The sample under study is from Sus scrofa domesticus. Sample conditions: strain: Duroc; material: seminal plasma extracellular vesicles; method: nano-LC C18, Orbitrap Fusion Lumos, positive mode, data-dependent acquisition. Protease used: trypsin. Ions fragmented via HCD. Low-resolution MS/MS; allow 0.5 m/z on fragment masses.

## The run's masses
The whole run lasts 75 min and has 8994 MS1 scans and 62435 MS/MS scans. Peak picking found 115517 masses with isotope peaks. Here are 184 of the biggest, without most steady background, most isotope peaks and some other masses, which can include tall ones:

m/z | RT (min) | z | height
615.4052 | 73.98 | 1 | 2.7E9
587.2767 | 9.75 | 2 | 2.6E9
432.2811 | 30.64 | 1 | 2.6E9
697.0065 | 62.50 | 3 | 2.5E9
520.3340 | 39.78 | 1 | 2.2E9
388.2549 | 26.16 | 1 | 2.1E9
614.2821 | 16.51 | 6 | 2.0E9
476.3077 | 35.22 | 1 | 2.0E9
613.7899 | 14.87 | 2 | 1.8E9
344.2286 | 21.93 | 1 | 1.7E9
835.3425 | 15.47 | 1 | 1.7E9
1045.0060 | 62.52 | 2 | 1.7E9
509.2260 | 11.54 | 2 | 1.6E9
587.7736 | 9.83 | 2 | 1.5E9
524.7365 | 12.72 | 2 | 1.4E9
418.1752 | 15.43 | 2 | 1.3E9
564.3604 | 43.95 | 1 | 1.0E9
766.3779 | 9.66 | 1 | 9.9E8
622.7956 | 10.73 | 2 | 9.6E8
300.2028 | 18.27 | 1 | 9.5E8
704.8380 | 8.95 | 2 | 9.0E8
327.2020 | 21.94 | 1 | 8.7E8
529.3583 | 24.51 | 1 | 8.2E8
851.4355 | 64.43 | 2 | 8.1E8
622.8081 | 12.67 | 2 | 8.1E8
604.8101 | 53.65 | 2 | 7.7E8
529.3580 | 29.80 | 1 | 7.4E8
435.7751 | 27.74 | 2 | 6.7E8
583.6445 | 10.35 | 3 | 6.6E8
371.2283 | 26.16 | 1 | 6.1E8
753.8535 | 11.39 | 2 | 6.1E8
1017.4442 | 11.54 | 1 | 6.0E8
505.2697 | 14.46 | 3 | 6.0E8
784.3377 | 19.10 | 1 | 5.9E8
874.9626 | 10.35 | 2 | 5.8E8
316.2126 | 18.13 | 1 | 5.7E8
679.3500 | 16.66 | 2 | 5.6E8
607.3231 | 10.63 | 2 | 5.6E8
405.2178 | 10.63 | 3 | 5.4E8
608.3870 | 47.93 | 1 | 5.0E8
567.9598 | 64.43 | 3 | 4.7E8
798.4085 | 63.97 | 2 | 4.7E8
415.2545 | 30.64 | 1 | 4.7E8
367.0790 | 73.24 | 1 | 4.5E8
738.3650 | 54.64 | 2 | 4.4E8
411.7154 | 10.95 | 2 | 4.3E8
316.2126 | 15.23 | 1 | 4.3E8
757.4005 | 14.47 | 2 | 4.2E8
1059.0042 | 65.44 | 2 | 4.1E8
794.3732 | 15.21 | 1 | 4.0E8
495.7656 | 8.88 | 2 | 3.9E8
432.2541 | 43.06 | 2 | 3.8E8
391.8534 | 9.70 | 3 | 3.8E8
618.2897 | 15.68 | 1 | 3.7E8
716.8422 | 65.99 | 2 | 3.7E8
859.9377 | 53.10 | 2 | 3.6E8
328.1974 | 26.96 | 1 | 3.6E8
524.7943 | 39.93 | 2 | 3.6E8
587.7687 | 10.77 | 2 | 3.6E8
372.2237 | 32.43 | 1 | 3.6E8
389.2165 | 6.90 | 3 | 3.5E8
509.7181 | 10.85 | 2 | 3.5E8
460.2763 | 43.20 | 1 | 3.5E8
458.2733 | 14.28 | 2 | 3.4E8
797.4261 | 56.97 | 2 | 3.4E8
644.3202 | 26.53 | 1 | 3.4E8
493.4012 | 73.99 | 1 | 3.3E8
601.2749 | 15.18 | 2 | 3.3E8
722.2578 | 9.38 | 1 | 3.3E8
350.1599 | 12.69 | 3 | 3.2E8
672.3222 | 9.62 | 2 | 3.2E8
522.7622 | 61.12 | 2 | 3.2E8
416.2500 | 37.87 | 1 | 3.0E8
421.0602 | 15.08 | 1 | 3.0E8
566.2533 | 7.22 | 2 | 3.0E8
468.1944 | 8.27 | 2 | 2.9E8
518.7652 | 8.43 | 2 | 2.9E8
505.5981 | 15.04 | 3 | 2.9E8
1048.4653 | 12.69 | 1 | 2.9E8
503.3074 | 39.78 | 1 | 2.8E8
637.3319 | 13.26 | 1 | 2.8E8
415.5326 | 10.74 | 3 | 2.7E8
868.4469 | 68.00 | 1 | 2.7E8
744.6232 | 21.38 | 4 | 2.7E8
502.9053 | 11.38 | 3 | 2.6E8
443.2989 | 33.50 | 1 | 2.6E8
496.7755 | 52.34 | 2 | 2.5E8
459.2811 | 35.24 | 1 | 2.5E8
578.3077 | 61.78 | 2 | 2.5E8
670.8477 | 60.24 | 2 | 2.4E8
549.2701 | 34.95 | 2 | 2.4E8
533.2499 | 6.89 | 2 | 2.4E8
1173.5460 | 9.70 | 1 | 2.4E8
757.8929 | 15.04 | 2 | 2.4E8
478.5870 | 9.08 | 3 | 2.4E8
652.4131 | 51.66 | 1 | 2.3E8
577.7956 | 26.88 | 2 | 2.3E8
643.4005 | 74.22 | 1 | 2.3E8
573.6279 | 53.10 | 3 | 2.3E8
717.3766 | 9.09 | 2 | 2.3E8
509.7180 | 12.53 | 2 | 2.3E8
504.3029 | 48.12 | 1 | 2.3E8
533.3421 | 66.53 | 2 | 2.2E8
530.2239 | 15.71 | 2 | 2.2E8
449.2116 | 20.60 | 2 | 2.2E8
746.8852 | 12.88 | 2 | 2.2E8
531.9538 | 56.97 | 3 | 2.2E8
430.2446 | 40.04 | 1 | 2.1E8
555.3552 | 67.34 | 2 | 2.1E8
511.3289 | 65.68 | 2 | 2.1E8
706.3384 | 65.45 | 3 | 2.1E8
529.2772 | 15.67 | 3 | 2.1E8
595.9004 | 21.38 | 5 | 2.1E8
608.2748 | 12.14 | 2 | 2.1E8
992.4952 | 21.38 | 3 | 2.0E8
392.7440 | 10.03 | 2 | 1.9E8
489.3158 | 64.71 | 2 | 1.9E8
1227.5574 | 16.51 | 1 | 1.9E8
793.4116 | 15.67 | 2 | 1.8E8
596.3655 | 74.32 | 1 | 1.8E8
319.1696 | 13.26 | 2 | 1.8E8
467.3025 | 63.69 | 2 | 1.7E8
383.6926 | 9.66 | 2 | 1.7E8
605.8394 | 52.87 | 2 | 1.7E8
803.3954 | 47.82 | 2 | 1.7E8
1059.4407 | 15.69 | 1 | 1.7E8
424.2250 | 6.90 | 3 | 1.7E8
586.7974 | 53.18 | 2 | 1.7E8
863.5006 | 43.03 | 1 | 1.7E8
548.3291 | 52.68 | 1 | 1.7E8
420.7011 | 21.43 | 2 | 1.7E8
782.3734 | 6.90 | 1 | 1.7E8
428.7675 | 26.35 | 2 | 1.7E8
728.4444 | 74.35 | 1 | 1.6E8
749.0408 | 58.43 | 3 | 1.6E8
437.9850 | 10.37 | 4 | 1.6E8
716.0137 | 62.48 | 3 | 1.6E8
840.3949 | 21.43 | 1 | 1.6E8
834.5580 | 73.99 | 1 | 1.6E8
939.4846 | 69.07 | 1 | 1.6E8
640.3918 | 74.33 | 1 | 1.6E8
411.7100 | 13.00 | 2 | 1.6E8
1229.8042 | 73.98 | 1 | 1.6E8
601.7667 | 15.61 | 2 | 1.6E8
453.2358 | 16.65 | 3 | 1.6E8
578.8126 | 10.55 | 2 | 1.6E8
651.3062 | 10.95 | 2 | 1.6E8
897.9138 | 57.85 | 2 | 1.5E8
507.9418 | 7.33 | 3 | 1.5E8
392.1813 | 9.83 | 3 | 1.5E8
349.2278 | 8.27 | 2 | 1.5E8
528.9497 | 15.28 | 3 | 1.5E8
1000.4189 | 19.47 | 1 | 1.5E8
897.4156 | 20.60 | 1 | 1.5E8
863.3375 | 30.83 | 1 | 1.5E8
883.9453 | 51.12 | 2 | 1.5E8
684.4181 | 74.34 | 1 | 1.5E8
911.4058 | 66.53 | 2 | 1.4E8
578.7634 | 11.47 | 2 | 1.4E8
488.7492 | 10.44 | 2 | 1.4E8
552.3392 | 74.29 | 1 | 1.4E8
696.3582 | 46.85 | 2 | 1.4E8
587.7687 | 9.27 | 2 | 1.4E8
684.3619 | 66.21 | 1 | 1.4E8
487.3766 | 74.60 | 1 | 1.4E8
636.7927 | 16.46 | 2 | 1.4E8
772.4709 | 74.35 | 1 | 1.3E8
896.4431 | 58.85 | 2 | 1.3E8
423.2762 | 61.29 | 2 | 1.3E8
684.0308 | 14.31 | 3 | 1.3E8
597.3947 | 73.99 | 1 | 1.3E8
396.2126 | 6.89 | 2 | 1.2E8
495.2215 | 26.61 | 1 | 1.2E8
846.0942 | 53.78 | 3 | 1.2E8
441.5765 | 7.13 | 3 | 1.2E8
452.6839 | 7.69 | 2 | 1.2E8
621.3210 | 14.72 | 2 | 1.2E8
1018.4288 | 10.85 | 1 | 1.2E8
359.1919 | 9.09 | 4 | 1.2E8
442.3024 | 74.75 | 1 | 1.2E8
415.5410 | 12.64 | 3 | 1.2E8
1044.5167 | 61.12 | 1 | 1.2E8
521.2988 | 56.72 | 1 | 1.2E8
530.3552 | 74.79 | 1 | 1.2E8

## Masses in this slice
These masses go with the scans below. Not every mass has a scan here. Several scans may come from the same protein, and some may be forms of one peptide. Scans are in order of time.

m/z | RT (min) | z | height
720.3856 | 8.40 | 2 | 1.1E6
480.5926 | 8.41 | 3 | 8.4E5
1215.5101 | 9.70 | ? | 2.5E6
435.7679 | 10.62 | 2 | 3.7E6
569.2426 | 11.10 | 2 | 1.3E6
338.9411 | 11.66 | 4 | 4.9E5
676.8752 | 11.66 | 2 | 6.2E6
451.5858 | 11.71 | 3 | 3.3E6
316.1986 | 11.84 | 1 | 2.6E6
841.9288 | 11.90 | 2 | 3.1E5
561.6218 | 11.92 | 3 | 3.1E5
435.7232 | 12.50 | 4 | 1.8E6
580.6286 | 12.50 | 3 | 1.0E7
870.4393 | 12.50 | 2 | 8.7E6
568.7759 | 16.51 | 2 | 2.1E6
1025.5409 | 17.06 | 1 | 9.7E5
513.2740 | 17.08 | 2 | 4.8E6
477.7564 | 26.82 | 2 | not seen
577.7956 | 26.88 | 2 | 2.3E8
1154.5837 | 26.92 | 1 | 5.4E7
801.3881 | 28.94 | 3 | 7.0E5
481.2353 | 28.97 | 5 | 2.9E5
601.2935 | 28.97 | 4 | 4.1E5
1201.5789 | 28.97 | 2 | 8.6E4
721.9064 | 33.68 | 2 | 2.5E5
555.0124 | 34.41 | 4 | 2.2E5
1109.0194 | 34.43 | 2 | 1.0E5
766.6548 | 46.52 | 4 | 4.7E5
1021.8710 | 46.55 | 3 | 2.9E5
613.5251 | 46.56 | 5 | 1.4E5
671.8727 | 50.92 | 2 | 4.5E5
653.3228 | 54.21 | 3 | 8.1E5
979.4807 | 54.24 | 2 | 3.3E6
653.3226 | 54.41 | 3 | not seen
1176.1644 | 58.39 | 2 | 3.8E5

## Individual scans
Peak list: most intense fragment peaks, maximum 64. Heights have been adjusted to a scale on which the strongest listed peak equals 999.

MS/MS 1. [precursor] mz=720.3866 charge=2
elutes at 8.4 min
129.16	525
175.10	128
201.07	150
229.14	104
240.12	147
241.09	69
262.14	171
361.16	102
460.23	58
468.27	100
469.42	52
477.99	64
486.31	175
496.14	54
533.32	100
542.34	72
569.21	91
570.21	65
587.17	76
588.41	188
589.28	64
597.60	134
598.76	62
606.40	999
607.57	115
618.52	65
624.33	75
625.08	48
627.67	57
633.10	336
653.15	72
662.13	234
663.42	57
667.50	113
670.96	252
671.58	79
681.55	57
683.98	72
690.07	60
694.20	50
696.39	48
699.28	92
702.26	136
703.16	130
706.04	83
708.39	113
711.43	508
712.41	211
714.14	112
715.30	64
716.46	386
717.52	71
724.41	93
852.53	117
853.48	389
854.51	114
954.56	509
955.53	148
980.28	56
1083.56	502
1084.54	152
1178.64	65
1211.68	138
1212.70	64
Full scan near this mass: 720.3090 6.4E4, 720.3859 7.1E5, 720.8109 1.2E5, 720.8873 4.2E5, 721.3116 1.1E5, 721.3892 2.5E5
Match: VEKETHQQVVSR
Confidence: secure
Other contenders: none in contention
Protein: Na(+)/H(+) exchange regulatory cofactor NHE-RF (NHERF1, A0A4X1SHQ2)
Annotation: 175.10 (y1), 201.07 (a2), 229.14 (b2), 262.14 (y2), 361.16 (y3), 460.23 (y4), 468.27 (b4-H2O), 477.99 (y8(2+)), 486.31 (b4), 533.32 (y9-H2O(2+)), 542.34 (y9(2+)), 569.21 (b5-H2O), 588.41 (y5), 589.28 (y5 isotope), 597.60 (y10-H2O(2+)), 606.40 (y10(2+)), 662.13 (y11-H2O(2+)), 670.96 (y11(2+)), 696.39 (a6), 711.43 (p-H2O(2+)), 716.46 (y6), 717.52 (y6 isotope), 724.41 (b6), 852.53 (b7), 853.48 (y7), 854.51 (y7 isotope), 954.56 (y8), 955.53 (y8 isotope), 1083.56 (y9), 1084.54 (y9 isotope), 1178.64 (b10), 1211.68 (y10), 1212.70 (y10 isotope)

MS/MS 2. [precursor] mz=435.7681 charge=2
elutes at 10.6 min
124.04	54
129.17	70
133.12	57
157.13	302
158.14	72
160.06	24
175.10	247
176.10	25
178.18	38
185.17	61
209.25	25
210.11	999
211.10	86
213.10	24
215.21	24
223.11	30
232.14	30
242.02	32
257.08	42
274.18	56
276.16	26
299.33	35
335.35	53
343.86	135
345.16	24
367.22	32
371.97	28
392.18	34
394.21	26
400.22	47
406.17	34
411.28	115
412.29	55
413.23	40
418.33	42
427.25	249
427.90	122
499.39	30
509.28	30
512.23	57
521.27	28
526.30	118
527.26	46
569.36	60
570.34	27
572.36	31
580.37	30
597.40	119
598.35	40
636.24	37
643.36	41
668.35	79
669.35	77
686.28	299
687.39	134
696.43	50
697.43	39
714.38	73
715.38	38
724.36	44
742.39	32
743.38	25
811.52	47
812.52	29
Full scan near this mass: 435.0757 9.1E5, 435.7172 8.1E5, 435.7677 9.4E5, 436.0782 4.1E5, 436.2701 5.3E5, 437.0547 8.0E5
Match: RAALNAVR
Confidence: secure
Other contenders: none in contention
Protein: Na(+)/H(+) exchange regulatory cofactor NHE-RF (NHERF1, A0A4X1SHQ2)
Annotation: 129.17 (a1), 157.13 (y1-H2O), 175.10 (y1), 210.11 (b2-H2O), 274.18 (y2), 345.16 (y3), 394.21 (b4-H2O), 412.29 (b4), 509.28 (b5-NH3), 526.30 (b5), 527.26 (b5 isotope), 569.36 (a6), 572.36 (y5), 580.37 (b6-NH3), 597.40 (b6), 598.35 (b6 isotope), 643.36 (y6), 696.43 (b7), 714.38 (y7), 715.38 (y7 isotope)

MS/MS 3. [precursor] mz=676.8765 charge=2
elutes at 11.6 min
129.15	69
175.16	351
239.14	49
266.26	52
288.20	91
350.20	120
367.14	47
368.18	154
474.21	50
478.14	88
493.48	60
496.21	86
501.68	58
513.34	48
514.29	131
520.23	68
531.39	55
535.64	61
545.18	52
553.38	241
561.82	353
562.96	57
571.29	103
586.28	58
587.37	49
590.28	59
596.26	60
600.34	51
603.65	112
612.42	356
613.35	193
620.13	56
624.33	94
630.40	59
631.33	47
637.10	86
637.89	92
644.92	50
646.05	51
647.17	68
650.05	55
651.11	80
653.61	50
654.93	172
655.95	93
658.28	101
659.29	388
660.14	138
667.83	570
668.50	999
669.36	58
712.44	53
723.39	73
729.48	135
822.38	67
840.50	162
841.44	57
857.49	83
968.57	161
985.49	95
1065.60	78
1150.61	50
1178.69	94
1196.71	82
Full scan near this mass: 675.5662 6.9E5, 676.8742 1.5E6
Match: ETHQQVVSRIR
Confidence: secure
Other contenders: none in contention
Protein: Na(+)/H(+) exchange regulatory cofactor NHE-RF (NHERF1, A0A4X1SHQ2)
Annotation: 175.16 (y1), 288.20 (y2), 350.20 (b3-H2O), 368.18 (b3), 478.14 (b4-H2O), 493.48 (y8(2+)), 496.21 (b4), 513.34 (y4-H2O), 514.29 (y4-NH3), 531.39 (y4), 561.82 (y9(2+)), 596.26 (a5), 612.42 (y10(2+)), 624.33 (b5), 630.40 (y5), 667.83 (p-H2O(2+)), 712.44 (y6-NH3), 723.39 (b6), 729.48 (y6), 822.38 (b7), 840.50 (y7-NH3), 841.44 (y7-NH3 isotope), 857.49 (y7), 968.57 (y8-NH3), 985.49 (y8), 1065.60 (b9), 1150.61 (a10), 1178.69 (b10)

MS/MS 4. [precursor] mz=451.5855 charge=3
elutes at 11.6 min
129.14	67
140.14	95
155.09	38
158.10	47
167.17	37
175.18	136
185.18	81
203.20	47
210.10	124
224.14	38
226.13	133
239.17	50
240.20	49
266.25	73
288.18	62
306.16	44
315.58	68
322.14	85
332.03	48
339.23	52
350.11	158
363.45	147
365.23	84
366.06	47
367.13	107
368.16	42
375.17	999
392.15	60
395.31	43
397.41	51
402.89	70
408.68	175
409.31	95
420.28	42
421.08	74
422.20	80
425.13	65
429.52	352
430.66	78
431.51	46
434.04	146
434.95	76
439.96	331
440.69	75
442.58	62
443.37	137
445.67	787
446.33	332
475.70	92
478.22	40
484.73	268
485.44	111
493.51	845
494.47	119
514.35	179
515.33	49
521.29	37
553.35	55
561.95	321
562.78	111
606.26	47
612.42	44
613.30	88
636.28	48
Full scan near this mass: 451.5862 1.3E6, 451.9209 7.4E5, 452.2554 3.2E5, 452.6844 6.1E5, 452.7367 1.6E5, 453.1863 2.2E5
The same neutral mass as scan 3, in a different charge state and at about the same time. The peaks in common include that scan's y1, y2, y8(2+) and y9(2+).
Match: ETHQQVVSRIR
Confidence: secure
Other contenders: none in contention
Protein: Na(+)/H(+) exchange regulatory cofactor NHE-RF (NHERF1, A0A4X1SHQ2)
Annotation: 175.18 (y1), 203.20 (a2), 288.18 (y2), 365.23 (y6(2+)), 375.17 (y9(3+)), 408.68 (y10(3+)), 429.52 (y7(2+)), 445.67 (p-H2O(3+)), 478.22 (b4-H2O), 493.51 (y8(2+)), 514.35 (y4-NH3), 515.33 (y4-NH3 isotope), 561.95 (y9(2+))

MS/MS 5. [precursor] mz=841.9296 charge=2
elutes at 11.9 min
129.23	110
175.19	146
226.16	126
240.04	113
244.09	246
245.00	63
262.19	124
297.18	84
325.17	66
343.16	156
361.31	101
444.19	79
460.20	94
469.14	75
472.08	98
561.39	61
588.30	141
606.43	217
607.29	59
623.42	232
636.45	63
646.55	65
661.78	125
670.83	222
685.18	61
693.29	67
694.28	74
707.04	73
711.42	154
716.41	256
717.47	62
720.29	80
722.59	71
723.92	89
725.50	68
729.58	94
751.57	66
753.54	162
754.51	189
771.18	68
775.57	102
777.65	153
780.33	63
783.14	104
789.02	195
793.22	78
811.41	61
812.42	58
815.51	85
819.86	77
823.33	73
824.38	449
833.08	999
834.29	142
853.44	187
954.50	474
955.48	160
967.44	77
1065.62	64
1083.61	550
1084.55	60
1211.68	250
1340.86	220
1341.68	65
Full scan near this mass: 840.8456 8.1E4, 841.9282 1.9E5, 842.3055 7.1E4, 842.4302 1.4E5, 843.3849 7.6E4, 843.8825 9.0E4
Relative to scan 1, this peptide measures about 243.09 Da heavier. The peaks in common include scan 1's y5, y6, y7, y8, y9, y10, y10(2+) and y11(2+). Shifted by that mass: that scan's b2 to 472.08 (b4 here), b6 to 967.44 (b8 here).
Match: ENVEKETHQQVVSR
Confidence: secure
Other contenders: none in contention
Protein: Na(+)/H(+) exchange regulatory cofactor NHE-RF (NHERF1, A0A4X1SHQ2)
Annotation: 175.19 (y1), 226.16 (b2-H2O), 244.09 (b2), 262.19 (y2), 325.17 (b3-H2O), 343.16 (b3), 361.31 (y3), 444.19 (a4), 460.20 (y4), 472.08 (b4), 588.30 (y5), 606.43 (y10(2+)), 661.78 (b11(2+) or y11-H2O(2+)), 670.83 (y11(2+)), 716.41 (y6), 717.47 (y6 isotope), 777.65 (y13(2+)), 833.08 (p-H2O(2+)), 853.44 (y7), 954.50 (y8), 955.48 (y8 isotope), 967.44 (b8), 1065.62 (y9-H2O), 1083.61 (y9), 1084.55 (y9 isotope), 1211.68 (y10), 1340.86 (y11), 1341.68 (y11 isotope)

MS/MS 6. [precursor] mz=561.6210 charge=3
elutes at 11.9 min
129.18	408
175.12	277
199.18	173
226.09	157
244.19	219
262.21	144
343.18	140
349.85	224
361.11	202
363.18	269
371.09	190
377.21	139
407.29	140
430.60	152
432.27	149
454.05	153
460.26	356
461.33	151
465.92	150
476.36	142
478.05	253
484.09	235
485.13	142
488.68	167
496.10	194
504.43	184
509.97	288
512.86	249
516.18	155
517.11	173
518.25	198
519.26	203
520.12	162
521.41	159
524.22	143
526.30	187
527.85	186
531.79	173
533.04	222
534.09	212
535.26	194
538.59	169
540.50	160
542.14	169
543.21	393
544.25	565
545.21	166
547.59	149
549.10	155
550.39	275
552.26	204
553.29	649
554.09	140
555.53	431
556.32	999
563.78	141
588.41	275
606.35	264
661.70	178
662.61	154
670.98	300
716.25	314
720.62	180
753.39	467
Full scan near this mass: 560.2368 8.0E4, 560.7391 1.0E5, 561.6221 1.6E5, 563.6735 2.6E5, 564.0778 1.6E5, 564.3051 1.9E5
Same neutral mass as scan 5, at another charge and at about the same time. Shared peaks include that scan's y1, y2, y3, y4, y5, y6, y10(2+) and y11(2+).
Match: ENVEKETHQQVVSR
Confidence: secure
Other contenders: none in contention
Protein: Na(+)/H(+) exchange regulatory cofactor NHE-RF (NHERF1, A0A4X1SHQ2)
Annotation: 175.12 (y1), 226.09 (b2-H2O), 244.19 (b2 or y2-H2O), 262.21 (y2), 343.18 (b3), 361.11 (y3), 460.26 (y4), 461.33 (y4 isotope), 478.05 (y8(2+)), 555.53 (p-H2O(3+)), 588.41 (y5), 606.35 (y10(2+)), 670.98 (y11(2+)), 716.25 (y6), 720.62 (y12(2+))

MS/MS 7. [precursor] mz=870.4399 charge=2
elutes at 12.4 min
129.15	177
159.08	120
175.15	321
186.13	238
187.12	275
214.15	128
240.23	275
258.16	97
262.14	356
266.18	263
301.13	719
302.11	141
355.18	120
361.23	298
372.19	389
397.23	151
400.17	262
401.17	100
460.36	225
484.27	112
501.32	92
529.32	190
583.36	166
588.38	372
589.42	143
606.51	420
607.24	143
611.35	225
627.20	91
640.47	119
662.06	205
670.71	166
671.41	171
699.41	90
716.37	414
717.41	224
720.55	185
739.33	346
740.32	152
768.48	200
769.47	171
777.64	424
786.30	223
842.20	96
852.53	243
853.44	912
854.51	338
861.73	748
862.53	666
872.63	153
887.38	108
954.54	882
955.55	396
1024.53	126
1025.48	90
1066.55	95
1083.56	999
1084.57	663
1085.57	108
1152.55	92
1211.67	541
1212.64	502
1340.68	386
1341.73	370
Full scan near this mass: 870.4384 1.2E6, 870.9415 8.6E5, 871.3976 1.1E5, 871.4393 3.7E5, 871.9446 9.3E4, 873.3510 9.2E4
Relative to scan 5, this peptide measures about 57.02 Da heavier. Recurring here: scan 5's y6, y7, y8, y9, y10, y10(2+), y11 and y13(2+). Shifted by that mass: scan 5's b2 to 301.13 (b3 here), b3 to 400.17 (b4 here), b4 to 529.32 (b5 here), b8 to 1024.53 (b9 here).
Match: GENVEKETHQQVVSR
Confidence: secure
Other contenders: none in contention
Protein: Na(+)/H(+) exchange regulatory cofactor NHE-RF (NHERF1, A0A4X1SHQ2)
Annotation: 159.08 (a2), 175.15 (y1), 187.12 (b2), 262.14 (y2), 301.13 (b3), 361.23 (y3), 372.19 (a4), 400.17 (b4), 401.17 (b4 isotope), 460.36 (y4), 501.32 (a5), 529.32 (b5), 588.38 (y5), 589.42 (y5 isotope), 606.51 (y10(2+)), 699.41 (y6-NH3), 716.37 (y6), 717.41 (y6 isotope), 720.55 (y12(2+)), 768.48 (y13-H2O(2+) or b7-H2O), 777.64 (y13(2+)), 786.30 (b7), 842.20 (y14(2+)), 853.44 (y7), 854.51 (y7 isotope), 861.73 (p-H2O(2+)), 887.38 (b8), 954.54 (y8), 955.55 (y8 isotope), 1024.53 (b9), 1025.48 (b9 isotope), 1066.55 (y9-NH3), 1083.56 (y9), 1084.57 (y9 isotope), 1152.55 (b10), 1211.67 (y10), 1212.64 (y10 isotope), 1340.68 (y11), 1341.73 (y11 isotope)

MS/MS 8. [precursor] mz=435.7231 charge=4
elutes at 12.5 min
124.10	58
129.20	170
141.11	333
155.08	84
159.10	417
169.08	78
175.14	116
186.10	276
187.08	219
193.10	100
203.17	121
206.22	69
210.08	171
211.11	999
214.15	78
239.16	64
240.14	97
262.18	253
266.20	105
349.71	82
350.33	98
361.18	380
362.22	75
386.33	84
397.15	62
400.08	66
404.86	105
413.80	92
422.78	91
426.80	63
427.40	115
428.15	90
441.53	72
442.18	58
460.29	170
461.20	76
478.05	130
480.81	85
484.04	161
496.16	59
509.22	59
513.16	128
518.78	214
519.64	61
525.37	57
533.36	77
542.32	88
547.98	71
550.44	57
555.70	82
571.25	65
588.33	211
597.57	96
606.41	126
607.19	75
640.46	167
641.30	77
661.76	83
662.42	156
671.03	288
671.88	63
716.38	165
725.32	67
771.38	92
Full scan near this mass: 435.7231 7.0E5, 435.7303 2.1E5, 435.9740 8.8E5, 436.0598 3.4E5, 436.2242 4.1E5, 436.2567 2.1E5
The same neutral mass as scan 7, in a different charge state and at about the same time. The peaks in common include scan 7's b4, y1, y2, y3, y4, y5, y6 and y10(2+).
Match: GENVEKETHQQVVSR
Confidence: secure
Other contenders: none in contention
Protein: Na(+)/H(+) exchange regulatory cofactor NHE-RF (NHERF1, A0A4X1SHQ2)
Annotation: 159.10 (a2), 169.08 (b2-H2O), 175.14 (y1), 262.18 (y2), 361.18 (y3), 362.22 (y3 isotope), 400.08 (b4), 404.86 (y10(3+)), 427.40 (y7(2+)), 460.29 (y4), 478.05 (y8(2+)), 542.32 (y9(2+)), 588.33 (y5), 606.41 (y10(2+)), 671.03 (y11(2+)), 716.38 (y6)

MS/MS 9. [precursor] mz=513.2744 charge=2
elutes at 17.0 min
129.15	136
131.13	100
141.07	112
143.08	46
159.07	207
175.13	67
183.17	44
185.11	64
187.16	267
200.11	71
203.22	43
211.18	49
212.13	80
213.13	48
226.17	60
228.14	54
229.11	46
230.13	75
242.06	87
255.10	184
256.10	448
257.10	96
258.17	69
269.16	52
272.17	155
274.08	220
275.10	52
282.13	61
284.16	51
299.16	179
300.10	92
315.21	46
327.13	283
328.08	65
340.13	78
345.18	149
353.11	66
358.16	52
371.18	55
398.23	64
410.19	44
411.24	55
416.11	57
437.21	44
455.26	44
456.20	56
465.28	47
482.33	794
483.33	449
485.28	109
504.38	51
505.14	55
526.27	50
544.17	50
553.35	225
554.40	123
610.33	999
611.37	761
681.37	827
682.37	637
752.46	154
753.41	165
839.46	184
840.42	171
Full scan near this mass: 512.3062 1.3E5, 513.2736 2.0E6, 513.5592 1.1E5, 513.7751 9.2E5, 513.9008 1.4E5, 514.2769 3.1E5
Match: ADSAAGAPLPR
Confidence: secure
Other contenders: none in contention
Protein: Na(+)/H(+) exchange regulatory cofactor NHE-RF (NHERF1, A0A4X1SHQ2)
Annotation: 159.07 (a2), 175.13 (y1), 187.16 (b2), 255.10 (y2-NH3), 256.10 (b3-H2O), 272.17 (y2), 274.08 (b3), 327.13 (b4-H2O), 345.18 (b4), 398.23 (b5-H2O), 416.11 (b5), 455.26 (b6-H2O), 465.28 (y4-NH3), 482.33 (y4), 504.38 (p-H2O(2+)), 526.27 (b7-H2O), 544.17 (b7), 553.35 (y5), 610.33 (y6), 681.37 (y7), 752.46 (y8), 839.46 (y9)

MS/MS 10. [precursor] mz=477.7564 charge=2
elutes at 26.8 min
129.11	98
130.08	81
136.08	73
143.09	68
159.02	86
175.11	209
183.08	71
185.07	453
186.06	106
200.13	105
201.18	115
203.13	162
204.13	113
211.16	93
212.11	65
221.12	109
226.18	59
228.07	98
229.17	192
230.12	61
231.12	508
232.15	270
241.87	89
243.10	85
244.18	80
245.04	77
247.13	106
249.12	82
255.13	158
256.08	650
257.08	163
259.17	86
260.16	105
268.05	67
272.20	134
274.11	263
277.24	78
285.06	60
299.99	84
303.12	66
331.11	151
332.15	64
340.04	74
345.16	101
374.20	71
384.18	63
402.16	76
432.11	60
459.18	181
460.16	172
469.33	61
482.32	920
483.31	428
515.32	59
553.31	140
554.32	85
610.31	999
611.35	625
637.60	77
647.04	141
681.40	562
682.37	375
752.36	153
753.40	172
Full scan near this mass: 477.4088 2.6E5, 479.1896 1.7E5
Relative to scan 9, this peptide measures about 71.04 Da lighter. Recurring here: scan 9's y2, y4, y5, y6, y7 and y8. Moved by the same mass: that scan's b3 to 203.13 (b2 here), b4 to 274.11 (b3 here), b5 to 345.16 (b4 here).
Match: DSAAGAPLPR
Confidence: secure
Other contenders: none in contention
Protein: Na(+)/H(+) exchange regulatory cofactor NHE-RF (NHERF1, A0A4X1SHQ2)
Annotation: 175.11 (y1 or a2), 185.07 (b2-H2O), 203.13 (b2), 255.13 (y2-NH3), 256.08 (b3-H2O), 272.20 (y2), 274.11 (b3), 277.24 (y5(2+)), 345.16 (b4), 374.20 (a5), 384.18 (b5-H2O), 402.16 (b5), 482.32 (y4), 553.31 (y5), 610.31 (y6), 681.40 (y7), 752.36 (y8)

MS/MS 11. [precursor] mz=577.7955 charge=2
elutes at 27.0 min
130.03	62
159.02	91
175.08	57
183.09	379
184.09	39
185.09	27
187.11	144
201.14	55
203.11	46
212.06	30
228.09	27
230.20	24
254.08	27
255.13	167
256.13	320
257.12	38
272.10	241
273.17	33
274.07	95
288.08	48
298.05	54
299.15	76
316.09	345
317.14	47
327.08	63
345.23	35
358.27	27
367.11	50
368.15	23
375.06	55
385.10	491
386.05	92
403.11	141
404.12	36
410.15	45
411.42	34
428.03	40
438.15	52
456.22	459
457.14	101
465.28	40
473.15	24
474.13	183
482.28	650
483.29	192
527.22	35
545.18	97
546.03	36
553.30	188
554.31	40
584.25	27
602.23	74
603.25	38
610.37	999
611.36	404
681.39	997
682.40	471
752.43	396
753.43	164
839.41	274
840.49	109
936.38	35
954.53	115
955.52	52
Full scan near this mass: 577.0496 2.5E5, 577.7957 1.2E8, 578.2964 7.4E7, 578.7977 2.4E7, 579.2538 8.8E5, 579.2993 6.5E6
Relative to scan 9, this peptide measures about 129.04 Da heavier. Recurring here: scan 9's y1, y2, y4, y5, y6, y7, y8 and y9. Moved by the same mass: that scan's b2 to 316.09 (b3 here), b3 to 403.11 (b4 here), b4 to 474.13 (b5 here), b5 to 545.18 (b6 here).
Match: (ac)-SADSAAGAPLPR
Confidence: secure
Other contenders: none in contention
Protein: Na(+)/H(+) exchange regulatory cofactor NHE-RF (NHERF1, A0A4X1SHQ2)
Annotation: 130.03 (b1), 175.08 (y1), 183.09 (b2-H2O), 201.14 (b2), 254.08 (y2-H2O), 255.13 (y2-NH3), 272.10 (y2), 288.08 (a3), 298.05 (b3-H2O), 316.09 (b3), 375.06 (a4), 385.10 (b4-H2O or y3), 403.11 (b4), 404.12 (b4 isotope), 456.22 (b5-H2O), 457.14 (b5-H2O isotope), 465.28 (y4-NH3), 474.13 (b5), 482.28 (y4), 483.29 (y4 isotope), 527.22 (b6-H2O), 545.18 (b6), 546.03 (b6 isotope), 553.30 (y5), 554.31 (y5 isotope), 584.25 (b7-H2O), 602.23 (b7), 603.25 (b7 isotope), 610.37 (y6), 611.36 (y6 isotope), 681.39 (y7), 682.40 (y7 isotope), 752.43 (y8), 753.43 (y8 isotope), 839.41 (y9), 840.49 (y9 isotope), 936.38 (y10-H2O), 954.53 (y10), 955.52 (y10 isotope)

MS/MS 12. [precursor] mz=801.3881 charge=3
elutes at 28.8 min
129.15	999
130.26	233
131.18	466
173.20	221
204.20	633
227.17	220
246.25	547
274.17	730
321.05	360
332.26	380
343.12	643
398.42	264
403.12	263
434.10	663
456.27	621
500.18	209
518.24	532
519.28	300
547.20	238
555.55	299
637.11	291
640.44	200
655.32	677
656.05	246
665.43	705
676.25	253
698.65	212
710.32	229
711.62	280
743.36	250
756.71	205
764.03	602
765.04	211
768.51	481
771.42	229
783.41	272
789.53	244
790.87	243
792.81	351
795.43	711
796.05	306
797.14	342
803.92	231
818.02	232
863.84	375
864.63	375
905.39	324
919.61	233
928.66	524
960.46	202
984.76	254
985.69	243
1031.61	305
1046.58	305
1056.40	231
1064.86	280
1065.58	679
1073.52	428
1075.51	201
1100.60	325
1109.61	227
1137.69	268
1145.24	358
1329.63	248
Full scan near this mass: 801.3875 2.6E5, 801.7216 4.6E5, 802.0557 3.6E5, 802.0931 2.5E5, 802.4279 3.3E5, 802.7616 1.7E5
Match: LC(cam)C(cam)LEKGPN(deam)GYGFHLHGEKGK
Confidence: secure
Other contenders: none in contention
Protein: Na(+)/H(+) exchange regulatory cofactor NHE-RF (NHERF1, A0A4X1SHQ2)
Annotation: 129.15 (y1-H2O), 204.20 (y2), 246.25 (a2), 274.17 (b2), 332.26 (y3), 434.10 (b3), 518.24 (y5), 547.20 (b4), 555.55 (y10(2+)), 637.11 (y11(2+)), 655.32 (y6), 665.43 (y12(2+)), 676.25 (b5), 764.03 (y20(3+)), 768.51 (y7), 771.42 (y14(2+)), 795.43 (p-H2O(3+)), 818.02 (b14(2+)), 863.84 (y16(2+)), 905.39 (y8), 919.61 (y17-H2O(2+)), 928.66 (y17(2+)), 1064.86 (y19(2+)), 1073.52 (b9), 1109.61 (y10), 1145.24 (y20(2+)), 1329.63 (y12)

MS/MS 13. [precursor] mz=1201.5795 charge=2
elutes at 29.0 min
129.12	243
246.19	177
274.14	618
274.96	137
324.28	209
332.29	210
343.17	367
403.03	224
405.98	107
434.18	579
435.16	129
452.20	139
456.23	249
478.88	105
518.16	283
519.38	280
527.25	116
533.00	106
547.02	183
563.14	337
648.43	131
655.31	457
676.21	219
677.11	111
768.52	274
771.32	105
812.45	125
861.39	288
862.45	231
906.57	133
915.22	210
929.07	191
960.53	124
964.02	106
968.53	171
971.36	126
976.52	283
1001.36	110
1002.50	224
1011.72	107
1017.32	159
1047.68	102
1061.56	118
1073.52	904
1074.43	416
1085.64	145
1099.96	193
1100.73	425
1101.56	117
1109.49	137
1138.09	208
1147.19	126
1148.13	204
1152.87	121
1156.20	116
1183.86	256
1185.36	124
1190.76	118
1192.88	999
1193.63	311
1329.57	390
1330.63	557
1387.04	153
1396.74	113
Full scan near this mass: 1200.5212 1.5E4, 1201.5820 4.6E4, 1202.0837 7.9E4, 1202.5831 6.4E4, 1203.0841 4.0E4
Same neutral mass as scan 12, in a different charge state and at about the same time. Shared peaks include that scan's b9, y3, y5, y6, y7, y10, y12 and y14(2+).
Match: LC(cam)C(cam)LEKGPN(deam)GYGFHLHGEKGK
Confidence: secure
Other contenders: none in contention
Protein: Na(+)/H(+) exchange regulatory cofactor NHE-RF (NHERF1, A0A4X1SHQ2)
Annotation: 129.12 (y1-H2O), 246.19 (a2), 274.14 (b2), 332.29 (y3), 434.18 (b3), 435.16 (b3 isotope), 518.16 (y5), 655.31 (y6), 676.21 (b5), 677.11 (b5 isotope), 768.52 (y7), 771.32 (y14(2+)), 861.39 (b7), 1073.52 (b9), 1074.43 (b9 isotope), 1099.96 (b19(2+)), 1109.49 (y10), 1192.88 (p-H2O(2+)), 1329.57 (y12)

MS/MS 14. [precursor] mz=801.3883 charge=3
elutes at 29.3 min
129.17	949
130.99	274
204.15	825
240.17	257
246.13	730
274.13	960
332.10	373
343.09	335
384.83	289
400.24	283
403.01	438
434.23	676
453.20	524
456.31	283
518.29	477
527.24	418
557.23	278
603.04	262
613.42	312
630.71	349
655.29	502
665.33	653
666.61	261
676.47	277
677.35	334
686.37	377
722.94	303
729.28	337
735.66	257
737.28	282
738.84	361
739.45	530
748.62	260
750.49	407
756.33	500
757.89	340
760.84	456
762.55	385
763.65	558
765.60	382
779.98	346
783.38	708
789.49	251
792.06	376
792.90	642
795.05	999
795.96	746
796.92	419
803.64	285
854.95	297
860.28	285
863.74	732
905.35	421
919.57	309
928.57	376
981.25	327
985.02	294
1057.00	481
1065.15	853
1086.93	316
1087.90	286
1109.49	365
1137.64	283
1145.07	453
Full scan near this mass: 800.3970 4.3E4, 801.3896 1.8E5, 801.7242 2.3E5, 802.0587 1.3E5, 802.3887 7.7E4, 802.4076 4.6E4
The same precursor as scan 12 and at about the same time. Shared peaks include that scan's y5, y6, y8, y10, y12(2+), y17(2+), y19(2+) and y20(2+).
Match: LC(cam)C(cam)LEKGPN(deam)GYGFHLHGEKGK
Confidence: probable
Other contenders: none in contention
Protein: Na(+)/H(+) exchange regulatory cofactor NHE-RF (NHERF1, A0A4X1SHQ2)
Annotation: 204.15 (y2), 246.13 (a2), 274.13 (b2), 332.10 (y3), 384.83 (y7(2+)), 434.23 (b3), 518.29 (y5), 557.23 (b10-NH3(2+) or b10-H2O(2+)), 655.29 (y6), 665.33 (y12(2+)), 722.94 (y13(2+)), 854.95 (y16-H2O(2+)), 905.35 (y8), 928.57 (y17(2+)), 985.02 (y18(2+)), 1065.15 (y19(2+)), 1109.49 (y10), 1145.07 (y20(2+))

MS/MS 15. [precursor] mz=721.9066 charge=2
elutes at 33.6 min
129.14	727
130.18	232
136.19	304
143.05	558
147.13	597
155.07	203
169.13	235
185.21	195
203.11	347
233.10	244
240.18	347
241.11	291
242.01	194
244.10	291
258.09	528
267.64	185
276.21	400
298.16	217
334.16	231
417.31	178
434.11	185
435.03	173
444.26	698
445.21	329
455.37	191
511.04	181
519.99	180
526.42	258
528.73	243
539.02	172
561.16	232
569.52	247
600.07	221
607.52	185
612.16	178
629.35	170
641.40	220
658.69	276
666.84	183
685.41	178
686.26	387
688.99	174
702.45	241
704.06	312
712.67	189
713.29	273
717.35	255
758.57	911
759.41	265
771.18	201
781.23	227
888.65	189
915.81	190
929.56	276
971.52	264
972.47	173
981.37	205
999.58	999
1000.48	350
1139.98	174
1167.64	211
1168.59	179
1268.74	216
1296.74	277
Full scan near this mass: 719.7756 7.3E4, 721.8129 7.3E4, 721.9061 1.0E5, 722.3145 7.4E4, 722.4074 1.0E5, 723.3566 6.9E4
Match: FIRLVEPGSPAEK
Confidence: secure
Other contenders: none in contention
Protein: Na(+)/H(+) exchange regulatory cofactor NHE-RF (NHERF1, A0A4X1SHQ2)
Annotation: 129.14 (y1-H2O), 147.13 (y1), 233.10 (a2), 276.21 (y2), 417.31 (b3), 444.26 (y4), 629.35 (b5), 685.41 (y7), 758.57 (b6), 759.41 (b6 isotope), 999.58 (b9), 1000.48 (b9 isotope), 1167.64 (b11), 1168.59 (b11 isotope), 1268.74 (a12), 1296.74 (b12)

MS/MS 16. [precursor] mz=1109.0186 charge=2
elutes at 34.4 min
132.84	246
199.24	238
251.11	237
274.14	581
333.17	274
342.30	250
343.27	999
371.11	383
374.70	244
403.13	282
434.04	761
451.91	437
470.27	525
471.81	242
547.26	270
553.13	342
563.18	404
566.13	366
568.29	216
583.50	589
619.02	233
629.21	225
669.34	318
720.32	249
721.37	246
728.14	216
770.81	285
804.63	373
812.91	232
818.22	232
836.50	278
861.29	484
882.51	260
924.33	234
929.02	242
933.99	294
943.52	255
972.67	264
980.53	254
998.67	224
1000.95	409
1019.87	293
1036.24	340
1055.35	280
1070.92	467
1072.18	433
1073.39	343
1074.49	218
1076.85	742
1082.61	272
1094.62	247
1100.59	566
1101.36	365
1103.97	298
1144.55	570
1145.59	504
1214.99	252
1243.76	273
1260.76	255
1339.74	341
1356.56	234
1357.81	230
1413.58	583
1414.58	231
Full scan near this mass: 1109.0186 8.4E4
Against scan 12, the neutral mass is about 185.12 Da lighter. Shared peaks include scan 12's b2, b3 and b4. Shifted by that mass: scan 12's y5 to 333.17 (y3 here), y6 to 470.27 (y4 here), y7 to 583.50 (y5 here), y8 to 720.32 (y6 here), y10 to 924.33 (y8 here).
Match: LC(cam)C(cam)LEKGPN(deam)GYGFHLHGEK
Confidence: secure
Other contenders: none in contention
Protein: Na(+)/H(+) exchange regulatory cofactor NHE-RF (NHERF1, A0A4X1SHQ2)
Annotation: 274.14 (b2), 333.17 (y3), 434.04 (b3), 470.27 (y4), 547.26 (b4), 583.50 (y5), 720.32 (y6), 861.29 (b7), 924.33 (y8), 972.67 (y17(2+)), 1036.24 (b18(2+)), 1055.35 (b9-H2O), 1144.55 (y10), 1145.59 (y10 isotope), 1356.56 (y12), 1413.58 (y13), 1414.58 (y13 isotope)

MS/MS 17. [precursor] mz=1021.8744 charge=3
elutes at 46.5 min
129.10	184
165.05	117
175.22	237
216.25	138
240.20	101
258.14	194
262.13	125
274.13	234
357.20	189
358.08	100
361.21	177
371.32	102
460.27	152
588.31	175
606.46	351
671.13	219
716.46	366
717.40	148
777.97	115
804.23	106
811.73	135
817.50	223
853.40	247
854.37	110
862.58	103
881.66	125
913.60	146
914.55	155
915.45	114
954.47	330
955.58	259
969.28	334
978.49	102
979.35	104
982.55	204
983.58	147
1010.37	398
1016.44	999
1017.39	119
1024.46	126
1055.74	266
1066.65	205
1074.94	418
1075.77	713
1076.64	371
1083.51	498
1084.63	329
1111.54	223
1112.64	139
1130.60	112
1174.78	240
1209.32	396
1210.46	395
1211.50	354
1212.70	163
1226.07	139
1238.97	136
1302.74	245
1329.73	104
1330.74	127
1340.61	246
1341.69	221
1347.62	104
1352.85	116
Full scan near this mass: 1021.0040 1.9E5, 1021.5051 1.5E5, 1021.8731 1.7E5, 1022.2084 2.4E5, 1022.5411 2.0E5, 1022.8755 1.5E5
Against scan 7, the neutral mass is about 1323.74 Da heavier. Recurring here: that scan's y4, y5, y6, y7, y8, y9, y10(2+) and y11.
Match: SGLLAGDRLVEVNGENVEKETHQQVVSR
Confidence: secure
Other contenders: none in contention
Protein: Na(+)/H(+) exchange regulatory cofactor NHE-RF (NHERF1, A0A4X1SHQ2)
Annotation: 258.14 (b3), 262.13 (y2), 361.21 (y3), 460.27 (y4), 588.31 (y5), 606.46 (y10(2+)), 716.46 (y6), 717.40 (y6 isotope), 817.50 (y21(3+)), 853.40 (y7), 854.37 (y7 isotope), 862.58 (b17(2+)), 954.47 (y8), 982.55 (b10), 983.58 (b10 isotope), 1055.74 (b20(2+)), 1083.51 (y9), 1084.63 (y9 isotope), 1111.54 (b11), 1112.64 (b11 isotope), 1174.78 (b22(2+)), 1226.07 (y21(2+)), 1238.97 (b23(2+)), 1302.74 (b24(2+) or y23-H2O(2+)), 1340.61 (y11), 1341.69 (y11 isotope), 1347.62 (y24(2+))

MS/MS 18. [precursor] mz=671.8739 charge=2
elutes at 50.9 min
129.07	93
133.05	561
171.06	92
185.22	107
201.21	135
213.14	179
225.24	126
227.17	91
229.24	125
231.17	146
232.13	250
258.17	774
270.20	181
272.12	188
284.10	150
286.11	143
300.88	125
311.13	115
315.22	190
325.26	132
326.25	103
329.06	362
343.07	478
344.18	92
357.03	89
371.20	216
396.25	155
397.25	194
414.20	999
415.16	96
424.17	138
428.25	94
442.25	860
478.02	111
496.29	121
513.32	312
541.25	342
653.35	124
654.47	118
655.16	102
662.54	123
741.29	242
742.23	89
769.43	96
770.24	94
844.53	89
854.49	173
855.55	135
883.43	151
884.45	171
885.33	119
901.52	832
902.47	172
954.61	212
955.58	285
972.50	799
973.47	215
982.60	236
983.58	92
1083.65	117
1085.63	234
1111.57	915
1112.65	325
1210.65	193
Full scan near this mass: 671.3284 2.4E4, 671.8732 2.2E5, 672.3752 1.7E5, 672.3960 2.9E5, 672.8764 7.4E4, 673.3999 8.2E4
Against scan 17, this peptide measures about 1720.87 Da lighter. The peaks in common include scan 17's b3, b10 and b11.
Match: SGLLAGDRLVEVN
Confidence: secure
Other contenders: none in contention
Protein: Na(+)/H(+) exchange regulatory cofactor NHE-RF (NHERF1, A0A4X1SHQ2)
Annotation: 133.05 (y1), 232.13 (y2), 258.17 (b3), 371.20 (b4), 424.17 (b5-H2O), 442.25 (b5), 844.53 (y7), 883.43 (b9 or y8-H2O), 884.45 (y8-NH3), 885.33 (y8-NH3 isotope), 901.52 (y8), 902.47 (y8 isotope), 972.50 (y9), 973.47 (y9 isotope), 982.60 (b10), 983.58 (b10 isotope), 1083.65 (a11), 1085.63 (y10), 1111.57 (b11), 1112.65 (b11 isotope), 1210.65 (b12)

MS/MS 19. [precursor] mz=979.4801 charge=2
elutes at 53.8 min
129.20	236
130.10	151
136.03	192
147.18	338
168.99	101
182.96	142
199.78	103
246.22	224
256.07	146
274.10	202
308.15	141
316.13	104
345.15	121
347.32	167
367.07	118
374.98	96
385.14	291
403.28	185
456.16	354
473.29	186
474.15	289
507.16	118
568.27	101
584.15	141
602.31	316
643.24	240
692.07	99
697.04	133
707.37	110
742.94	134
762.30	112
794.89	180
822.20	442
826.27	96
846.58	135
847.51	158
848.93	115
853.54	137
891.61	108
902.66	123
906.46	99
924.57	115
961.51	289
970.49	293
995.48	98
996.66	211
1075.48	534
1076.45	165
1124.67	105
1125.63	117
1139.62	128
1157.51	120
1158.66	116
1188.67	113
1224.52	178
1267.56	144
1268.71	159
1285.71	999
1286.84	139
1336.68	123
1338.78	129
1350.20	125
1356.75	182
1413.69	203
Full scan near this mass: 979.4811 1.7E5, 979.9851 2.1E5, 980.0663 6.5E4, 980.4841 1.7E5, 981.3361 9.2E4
Compared with scan 11, the neutral mass is about 803.37 Da heavier. Recurring here: scan 11's b3, b4, b5 and b7. Moved by the same mass: scan 11's y2 to 1075.48 (y8 here), y4 to 1285.71 (y10 here), y5 to 1356.75 (y11 here), y6 to 1413.69 (y12 here).
Match: (ac)-SADSAAGAPLPRLC(cam)C(cam)LEK
Confidence: secure
Other contenders: none in contention
Protein: Na(+)/H(+) exchange regulatory cofactor NHE-RF (NHERF1, A0A4X1SHQ2)
Annotation: 129.20 (y1-H2O), 147.18 (y1), 182.96 (b2-H2O), 316.13 (b3), 385.14 (b4-H2O), 403.28 (b4), 456.16 (b5-H2O), 474.15 (b5), 584.15 (b7-H2O), 602.31 (b7), 707.37 (y12(2+)), 742.94 (y13(2+)), 822.20 (y15(2+) or y6), 961.51 (y7-NH3), 970.49 (p-H2O(2+)), 1075.48 (y8), 1076.45 (y8 isotope), 1188.67 (y9), 1268.71 (y10-NH3), 1285.71 (y10), 1286.84 (y10 isotope), 1338.78 (y11-H2O), 1356.75 (y11), 1413.69 (y12)

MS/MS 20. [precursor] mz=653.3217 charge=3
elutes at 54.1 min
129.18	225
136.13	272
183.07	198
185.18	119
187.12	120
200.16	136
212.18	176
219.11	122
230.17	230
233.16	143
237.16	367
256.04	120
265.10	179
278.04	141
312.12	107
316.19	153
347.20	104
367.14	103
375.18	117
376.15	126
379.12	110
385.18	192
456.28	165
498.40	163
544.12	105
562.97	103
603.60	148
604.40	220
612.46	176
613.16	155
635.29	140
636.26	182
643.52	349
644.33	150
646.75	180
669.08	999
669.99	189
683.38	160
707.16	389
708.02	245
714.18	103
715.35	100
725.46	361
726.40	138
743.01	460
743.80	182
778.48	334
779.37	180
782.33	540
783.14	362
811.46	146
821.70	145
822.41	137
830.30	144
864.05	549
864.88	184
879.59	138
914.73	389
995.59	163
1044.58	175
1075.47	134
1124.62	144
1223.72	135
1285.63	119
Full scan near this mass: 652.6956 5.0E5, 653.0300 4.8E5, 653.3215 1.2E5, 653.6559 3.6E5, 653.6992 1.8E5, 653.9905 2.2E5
Same neutral mass as scan 19, at another charge and at about the same time. Shared peaks include scan 19's b3, y8, y10, y12(2+) and y13(2+).
Match: (ac)-SADSAAGAPLPRLC(cam)C(cam)LEK
Confidence: secure
Other contenders: none in contention
Protein: Na(+)/H(+) exchange regulatory cofactor NHE-RF (NHERF1, A0A4X1SHQ2)
Annotation: 129.18 (y1-H2O), 183.07 (b2-H2O), 316.19 (b3), 375.18 (a4), 385.18 (b4-H2O), 643.52 (y10(2+)), 707.16 (y12(2+)), 743.01 (y13(2+)), 778.48 (y14(2+)), 822.41 (y6), 879.59 (y16(2+)), 914.73 (y17(2+)), 1075.47 (y8), 1285.63 (y10)

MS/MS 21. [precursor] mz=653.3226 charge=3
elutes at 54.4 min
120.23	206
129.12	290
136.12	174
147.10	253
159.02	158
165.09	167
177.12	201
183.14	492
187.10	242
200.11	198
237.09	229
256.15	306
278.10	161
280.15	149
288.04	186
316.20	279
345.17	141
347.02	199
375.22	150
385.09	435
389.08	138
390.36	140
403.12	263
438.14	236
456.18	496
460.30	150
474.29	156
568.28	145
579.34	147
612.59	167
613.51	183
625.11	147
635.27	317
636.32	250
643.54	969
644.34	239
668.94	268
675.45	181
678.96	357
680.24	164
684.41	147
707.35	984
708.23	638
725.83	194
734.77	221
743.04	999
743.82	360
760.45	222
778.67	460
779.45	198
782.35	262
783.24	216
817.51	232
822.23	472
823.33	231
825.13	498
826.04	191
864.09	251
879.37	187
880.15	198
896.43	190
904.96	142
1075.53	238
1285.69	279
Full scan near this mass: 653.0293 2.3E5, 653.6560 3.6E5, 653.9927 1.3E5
The same neutral mass as scan 19, in a different charge state. The peaks in common include that scan's b3, b4, b5, y1, y8, y10, y12(2+) and y13(2+).
Match: (ac)-SADSAAGAPLPRLC(cam)C(cam)LEK
Confidence: secure
Other contenders: none in contention
Protein: Na(+)/H(+) exchange regulatory cofactor NHE-RF (NHERF1, A0A4X1SHQ2)
Annotation: 129.12 (y1-H2O), 147.10 (y1), 183.14 (b2-H2O), 288.04 (a3), 316.20 (b3), 385.09 (b4-H2O), 403.12 (b4), 456.18 (b5-H2O), 474.29 (b5), 643.54 (y10(2+)), 678.96 (y11(2+)), 707.35 (y12(2+)), 743.04 (y13(2+)), 778.67 (y14(2+)), 822.23 (y6 or y15(2+)), 879.37 (y16(2+)), 1075.53 (y8), 1285.69 (y10)

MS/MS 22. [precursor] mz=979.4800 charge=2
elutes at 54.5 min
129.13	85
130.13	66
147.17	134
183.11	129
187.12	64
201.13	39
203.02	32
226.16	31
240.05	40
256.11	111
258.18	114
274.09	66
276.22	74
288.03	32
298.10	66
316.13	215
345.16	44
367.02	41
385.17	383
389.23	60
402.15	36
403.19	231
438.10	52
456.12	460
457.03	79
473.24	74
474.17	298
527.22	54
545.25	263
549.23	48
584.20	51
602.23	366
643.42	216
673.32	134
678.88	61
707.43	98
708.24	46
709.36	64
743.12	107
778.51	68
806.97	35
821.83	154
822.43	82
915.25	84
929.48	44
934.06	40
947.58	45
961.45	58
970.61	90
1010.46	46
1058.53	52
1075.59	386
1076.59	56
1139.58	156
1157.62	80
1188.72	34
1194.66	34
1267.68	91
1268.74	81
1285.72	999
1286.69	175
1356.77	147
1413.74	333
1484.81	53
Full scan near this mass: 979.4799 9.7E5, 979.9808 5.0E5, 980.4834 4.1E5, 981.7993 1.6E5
Same precursor as scan 19. The peaks in common include that scan's y1, y8, y9, y10, y11, y12, y12(2+) and y13(2+).
Match: (ac)-SADSAAGAPLPRLC(cam)C(cam)LEK
Confidence: secure
Other contenders: none in contention
Protein: Na(+)/H(+) exchange regulatory cofactor NHE-RF (NHERF1, A0A4X1SHQ2)
Annotation: 129.13 (y1-H2O), 147.17 (y1), 183.11 (b2-H2O), 201.13 (b2), 258.18 (y2-H2O), 276.22 (y2), 288.03 (a3), 298.10 (b3-H2O), 316.13 (b3), 385.17 (b4-H2O), 389.23 (y3), 403.19 (b4), 456.12 (b5-H2O), 457.03 (b5-H2O isotope), 474.17 (b5), 527.22 (b6-H2O), 545.25 (b6), 549.23 (y4), 584.20 (b7-H2O), 602.23 (b7), 643.42 (y10(2+)), 673.32 (b8), 678.88 (y11(2+)), 707.43 (y12(2+)), 709.36 (y5), 743.12 (y13(2+)), 778.51 (y14(2+)), 821.83 (y15(2+)), 822.43 (y6), 915.25 (y17(2+)), 961.45 (y7-NH3), 970.61 (p-H2O(2+)), 1058.53 (y8-NH3), 1075.59 (y8), 1076.59 (y8 isotope), 1188.72 (y9), 1267.68 (y10-H2O), 1268.74 (y10-H2O isotope), 1285.72 (y10), 1286.69 (y10 isotope), 1356.77 (y11), 1413.74 (y12), 1484.81 (y13)

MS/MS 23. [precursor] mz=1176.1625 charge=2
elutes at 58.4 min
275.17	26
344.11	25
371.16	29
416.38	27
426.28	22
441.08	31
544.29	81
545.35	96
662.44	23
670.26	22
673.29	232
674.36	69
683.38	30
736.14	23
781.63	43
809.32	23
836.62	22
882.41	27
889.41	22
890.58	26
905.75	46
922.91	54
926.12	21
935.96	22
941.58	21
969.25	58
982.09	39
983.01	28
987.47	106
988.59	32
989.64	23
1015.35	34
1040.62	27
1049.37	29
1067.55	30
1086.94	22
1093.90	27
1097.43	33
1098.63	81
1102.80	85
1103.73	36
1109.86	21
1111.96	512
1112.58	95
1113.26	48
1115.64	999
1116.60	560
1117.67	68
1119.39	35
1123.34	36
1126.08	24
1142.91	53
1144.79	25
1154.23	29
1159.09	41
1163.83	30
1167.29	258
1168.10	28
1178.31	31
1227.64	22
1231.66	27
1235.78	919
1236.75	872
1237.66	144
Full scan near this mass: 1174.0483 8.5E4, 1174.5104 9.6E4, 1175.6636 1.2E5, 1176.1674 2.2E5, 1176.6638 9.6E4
Match: AALNAVRLLVVDPETDERLQK isolated at M+1
Confidence: secure
Other contenders: none in contention
Protein: Na(+)/H(+) exchange regulatory cofactor NHE-RF (NHERF1, A0A4X1SHQ2)
Annotation: 275.17 (y2), 371.16 (y3-NH3), 544.29 (y4), 673.29 (y5), 674.36 (y5 isotope), 781.63 (a8), 889.41 (y7), 1098.63 (y9-NH3), 1102.80 (b11-H2O or b20(2+)), 1115.64 (y9), 1116.60 (y9 isotope), 1235.78 (b12), 1236.75 (b12 isotope)

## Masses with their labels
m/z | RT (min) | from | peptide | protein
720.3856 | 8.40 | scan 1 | VEKETHQQVVSR | NHERF1
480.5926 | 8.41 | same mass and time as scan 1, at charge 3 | VEKETHQQVVSR | NHERF1
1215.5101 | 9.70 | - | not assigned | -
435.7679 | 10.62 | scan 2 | RAALNAVR | NHERF1
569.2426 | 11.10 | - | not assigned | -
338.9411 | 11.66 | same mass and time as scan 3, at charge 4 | ETHQQVVSRIR | NHERF1
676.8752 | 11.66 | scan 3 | ETHQQVVSRIR | NHERF1
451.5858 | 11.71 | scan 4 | ETHQQVVSRIR | NHERF1
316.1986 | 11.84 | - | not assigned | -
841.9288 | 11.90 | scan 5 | ENVEKETHQQVVSR | NHERF1
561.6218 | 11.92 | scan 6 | ENVEKETHQQVVSR | NHERF1
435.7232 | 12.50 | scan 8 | GENVEKETHQQVVSR | NHERF1
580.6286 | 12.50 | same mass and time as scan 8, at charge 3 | GENVEKETHQQVVSR | NHERF1
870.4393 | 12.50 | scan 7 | GENVEKETHQQVVSR | NHERF1
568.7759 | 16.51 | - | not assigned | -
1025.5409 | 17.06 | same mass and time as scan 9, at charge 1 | ADSAAGAPLPR | NHERF1
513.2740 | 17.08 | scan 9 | ADSAAGAPLPR | NHERF1
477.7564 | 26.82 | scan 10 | DSAAGAPLPR | NHERF1
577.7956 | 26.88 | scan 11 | (ac)-SADSAAGAPLPR | NHERF1
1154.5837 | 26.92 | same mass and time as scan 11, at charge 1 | (ac)-SADSAAGAPLPR | NHERF1
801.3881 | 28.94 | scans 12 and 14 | LC(cam)C(cam)LEKGPN(deam)GYGFHLHGEKGK | NHERF1
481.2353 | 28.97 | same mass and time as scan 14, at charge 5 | LC(cam)C(cam)LEKGPN(deam)GYGFHLHGEKGK | NHERF1
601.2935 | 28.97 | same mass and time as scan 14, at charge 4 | LC(cam)C(cam)LEKGPN(deam)GYGFHLHGEKGK | NHERF1
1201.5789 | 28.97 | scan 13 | LC(cam)C(cam)LEKGPN(deam)GYGFHLHGEKGK | NHERF1
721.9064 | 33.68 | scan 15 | FIRLVEPGSPAEK | NHERF1
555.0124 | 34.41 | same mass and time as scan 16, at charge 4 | LC(cam)C(cam)LEKGPN(deam)GYGFHLHGEK | NHERF1
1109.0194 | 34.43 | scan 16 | LC(cam)C(cam)LEKGPN(deam)GYGFHLHGEK | NHERF1
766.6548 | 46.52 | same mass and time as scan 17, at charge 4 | SGLLAGDRLVEVNGENVEKETHQQVVSR | NHERF1
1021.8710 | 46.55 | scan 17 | SGLLAGDRLVEVNGENVEKETHQQVVSR | NHERF1
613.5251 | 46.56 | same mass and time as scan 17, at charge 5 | SGLLAGDRLVEVNGENVEKETHQQVVSR | NHERF1
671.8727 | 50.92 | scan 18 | SGLLAGDRLVEVN | NHERF1
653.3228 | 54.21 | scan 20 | (ac)-SADSAAGAPLPRLC(cam)C(cam)LEK | NHERF1
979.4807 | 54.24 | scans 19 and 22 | (ac)-SADSAAGAPLPRLC(cam)C(cam)LEK | NHERF1
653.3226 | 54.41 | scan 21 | (ac)-SADSAAGAPLPRLC(cam)C(cam)LEK | NHERF1
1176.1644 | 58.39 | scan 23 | AALNAVRLLVVDPETDERLQK isolated at M+1 | NHERF1

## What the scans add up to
- Scans 1, 2, 3, 4, 5, 6, 7, 8, 9, 10, 11, 12, 13, 14, 15, 16, 17, 18, 19, 20, 21, 22 and 23: 15 peptides of Na(+)/H(+) exchange regulatory cofactor NHE-RF (NHERF1, A0A4X1SHQ2). These scans cover residues 2-34 and 38-101 of its 365 residues.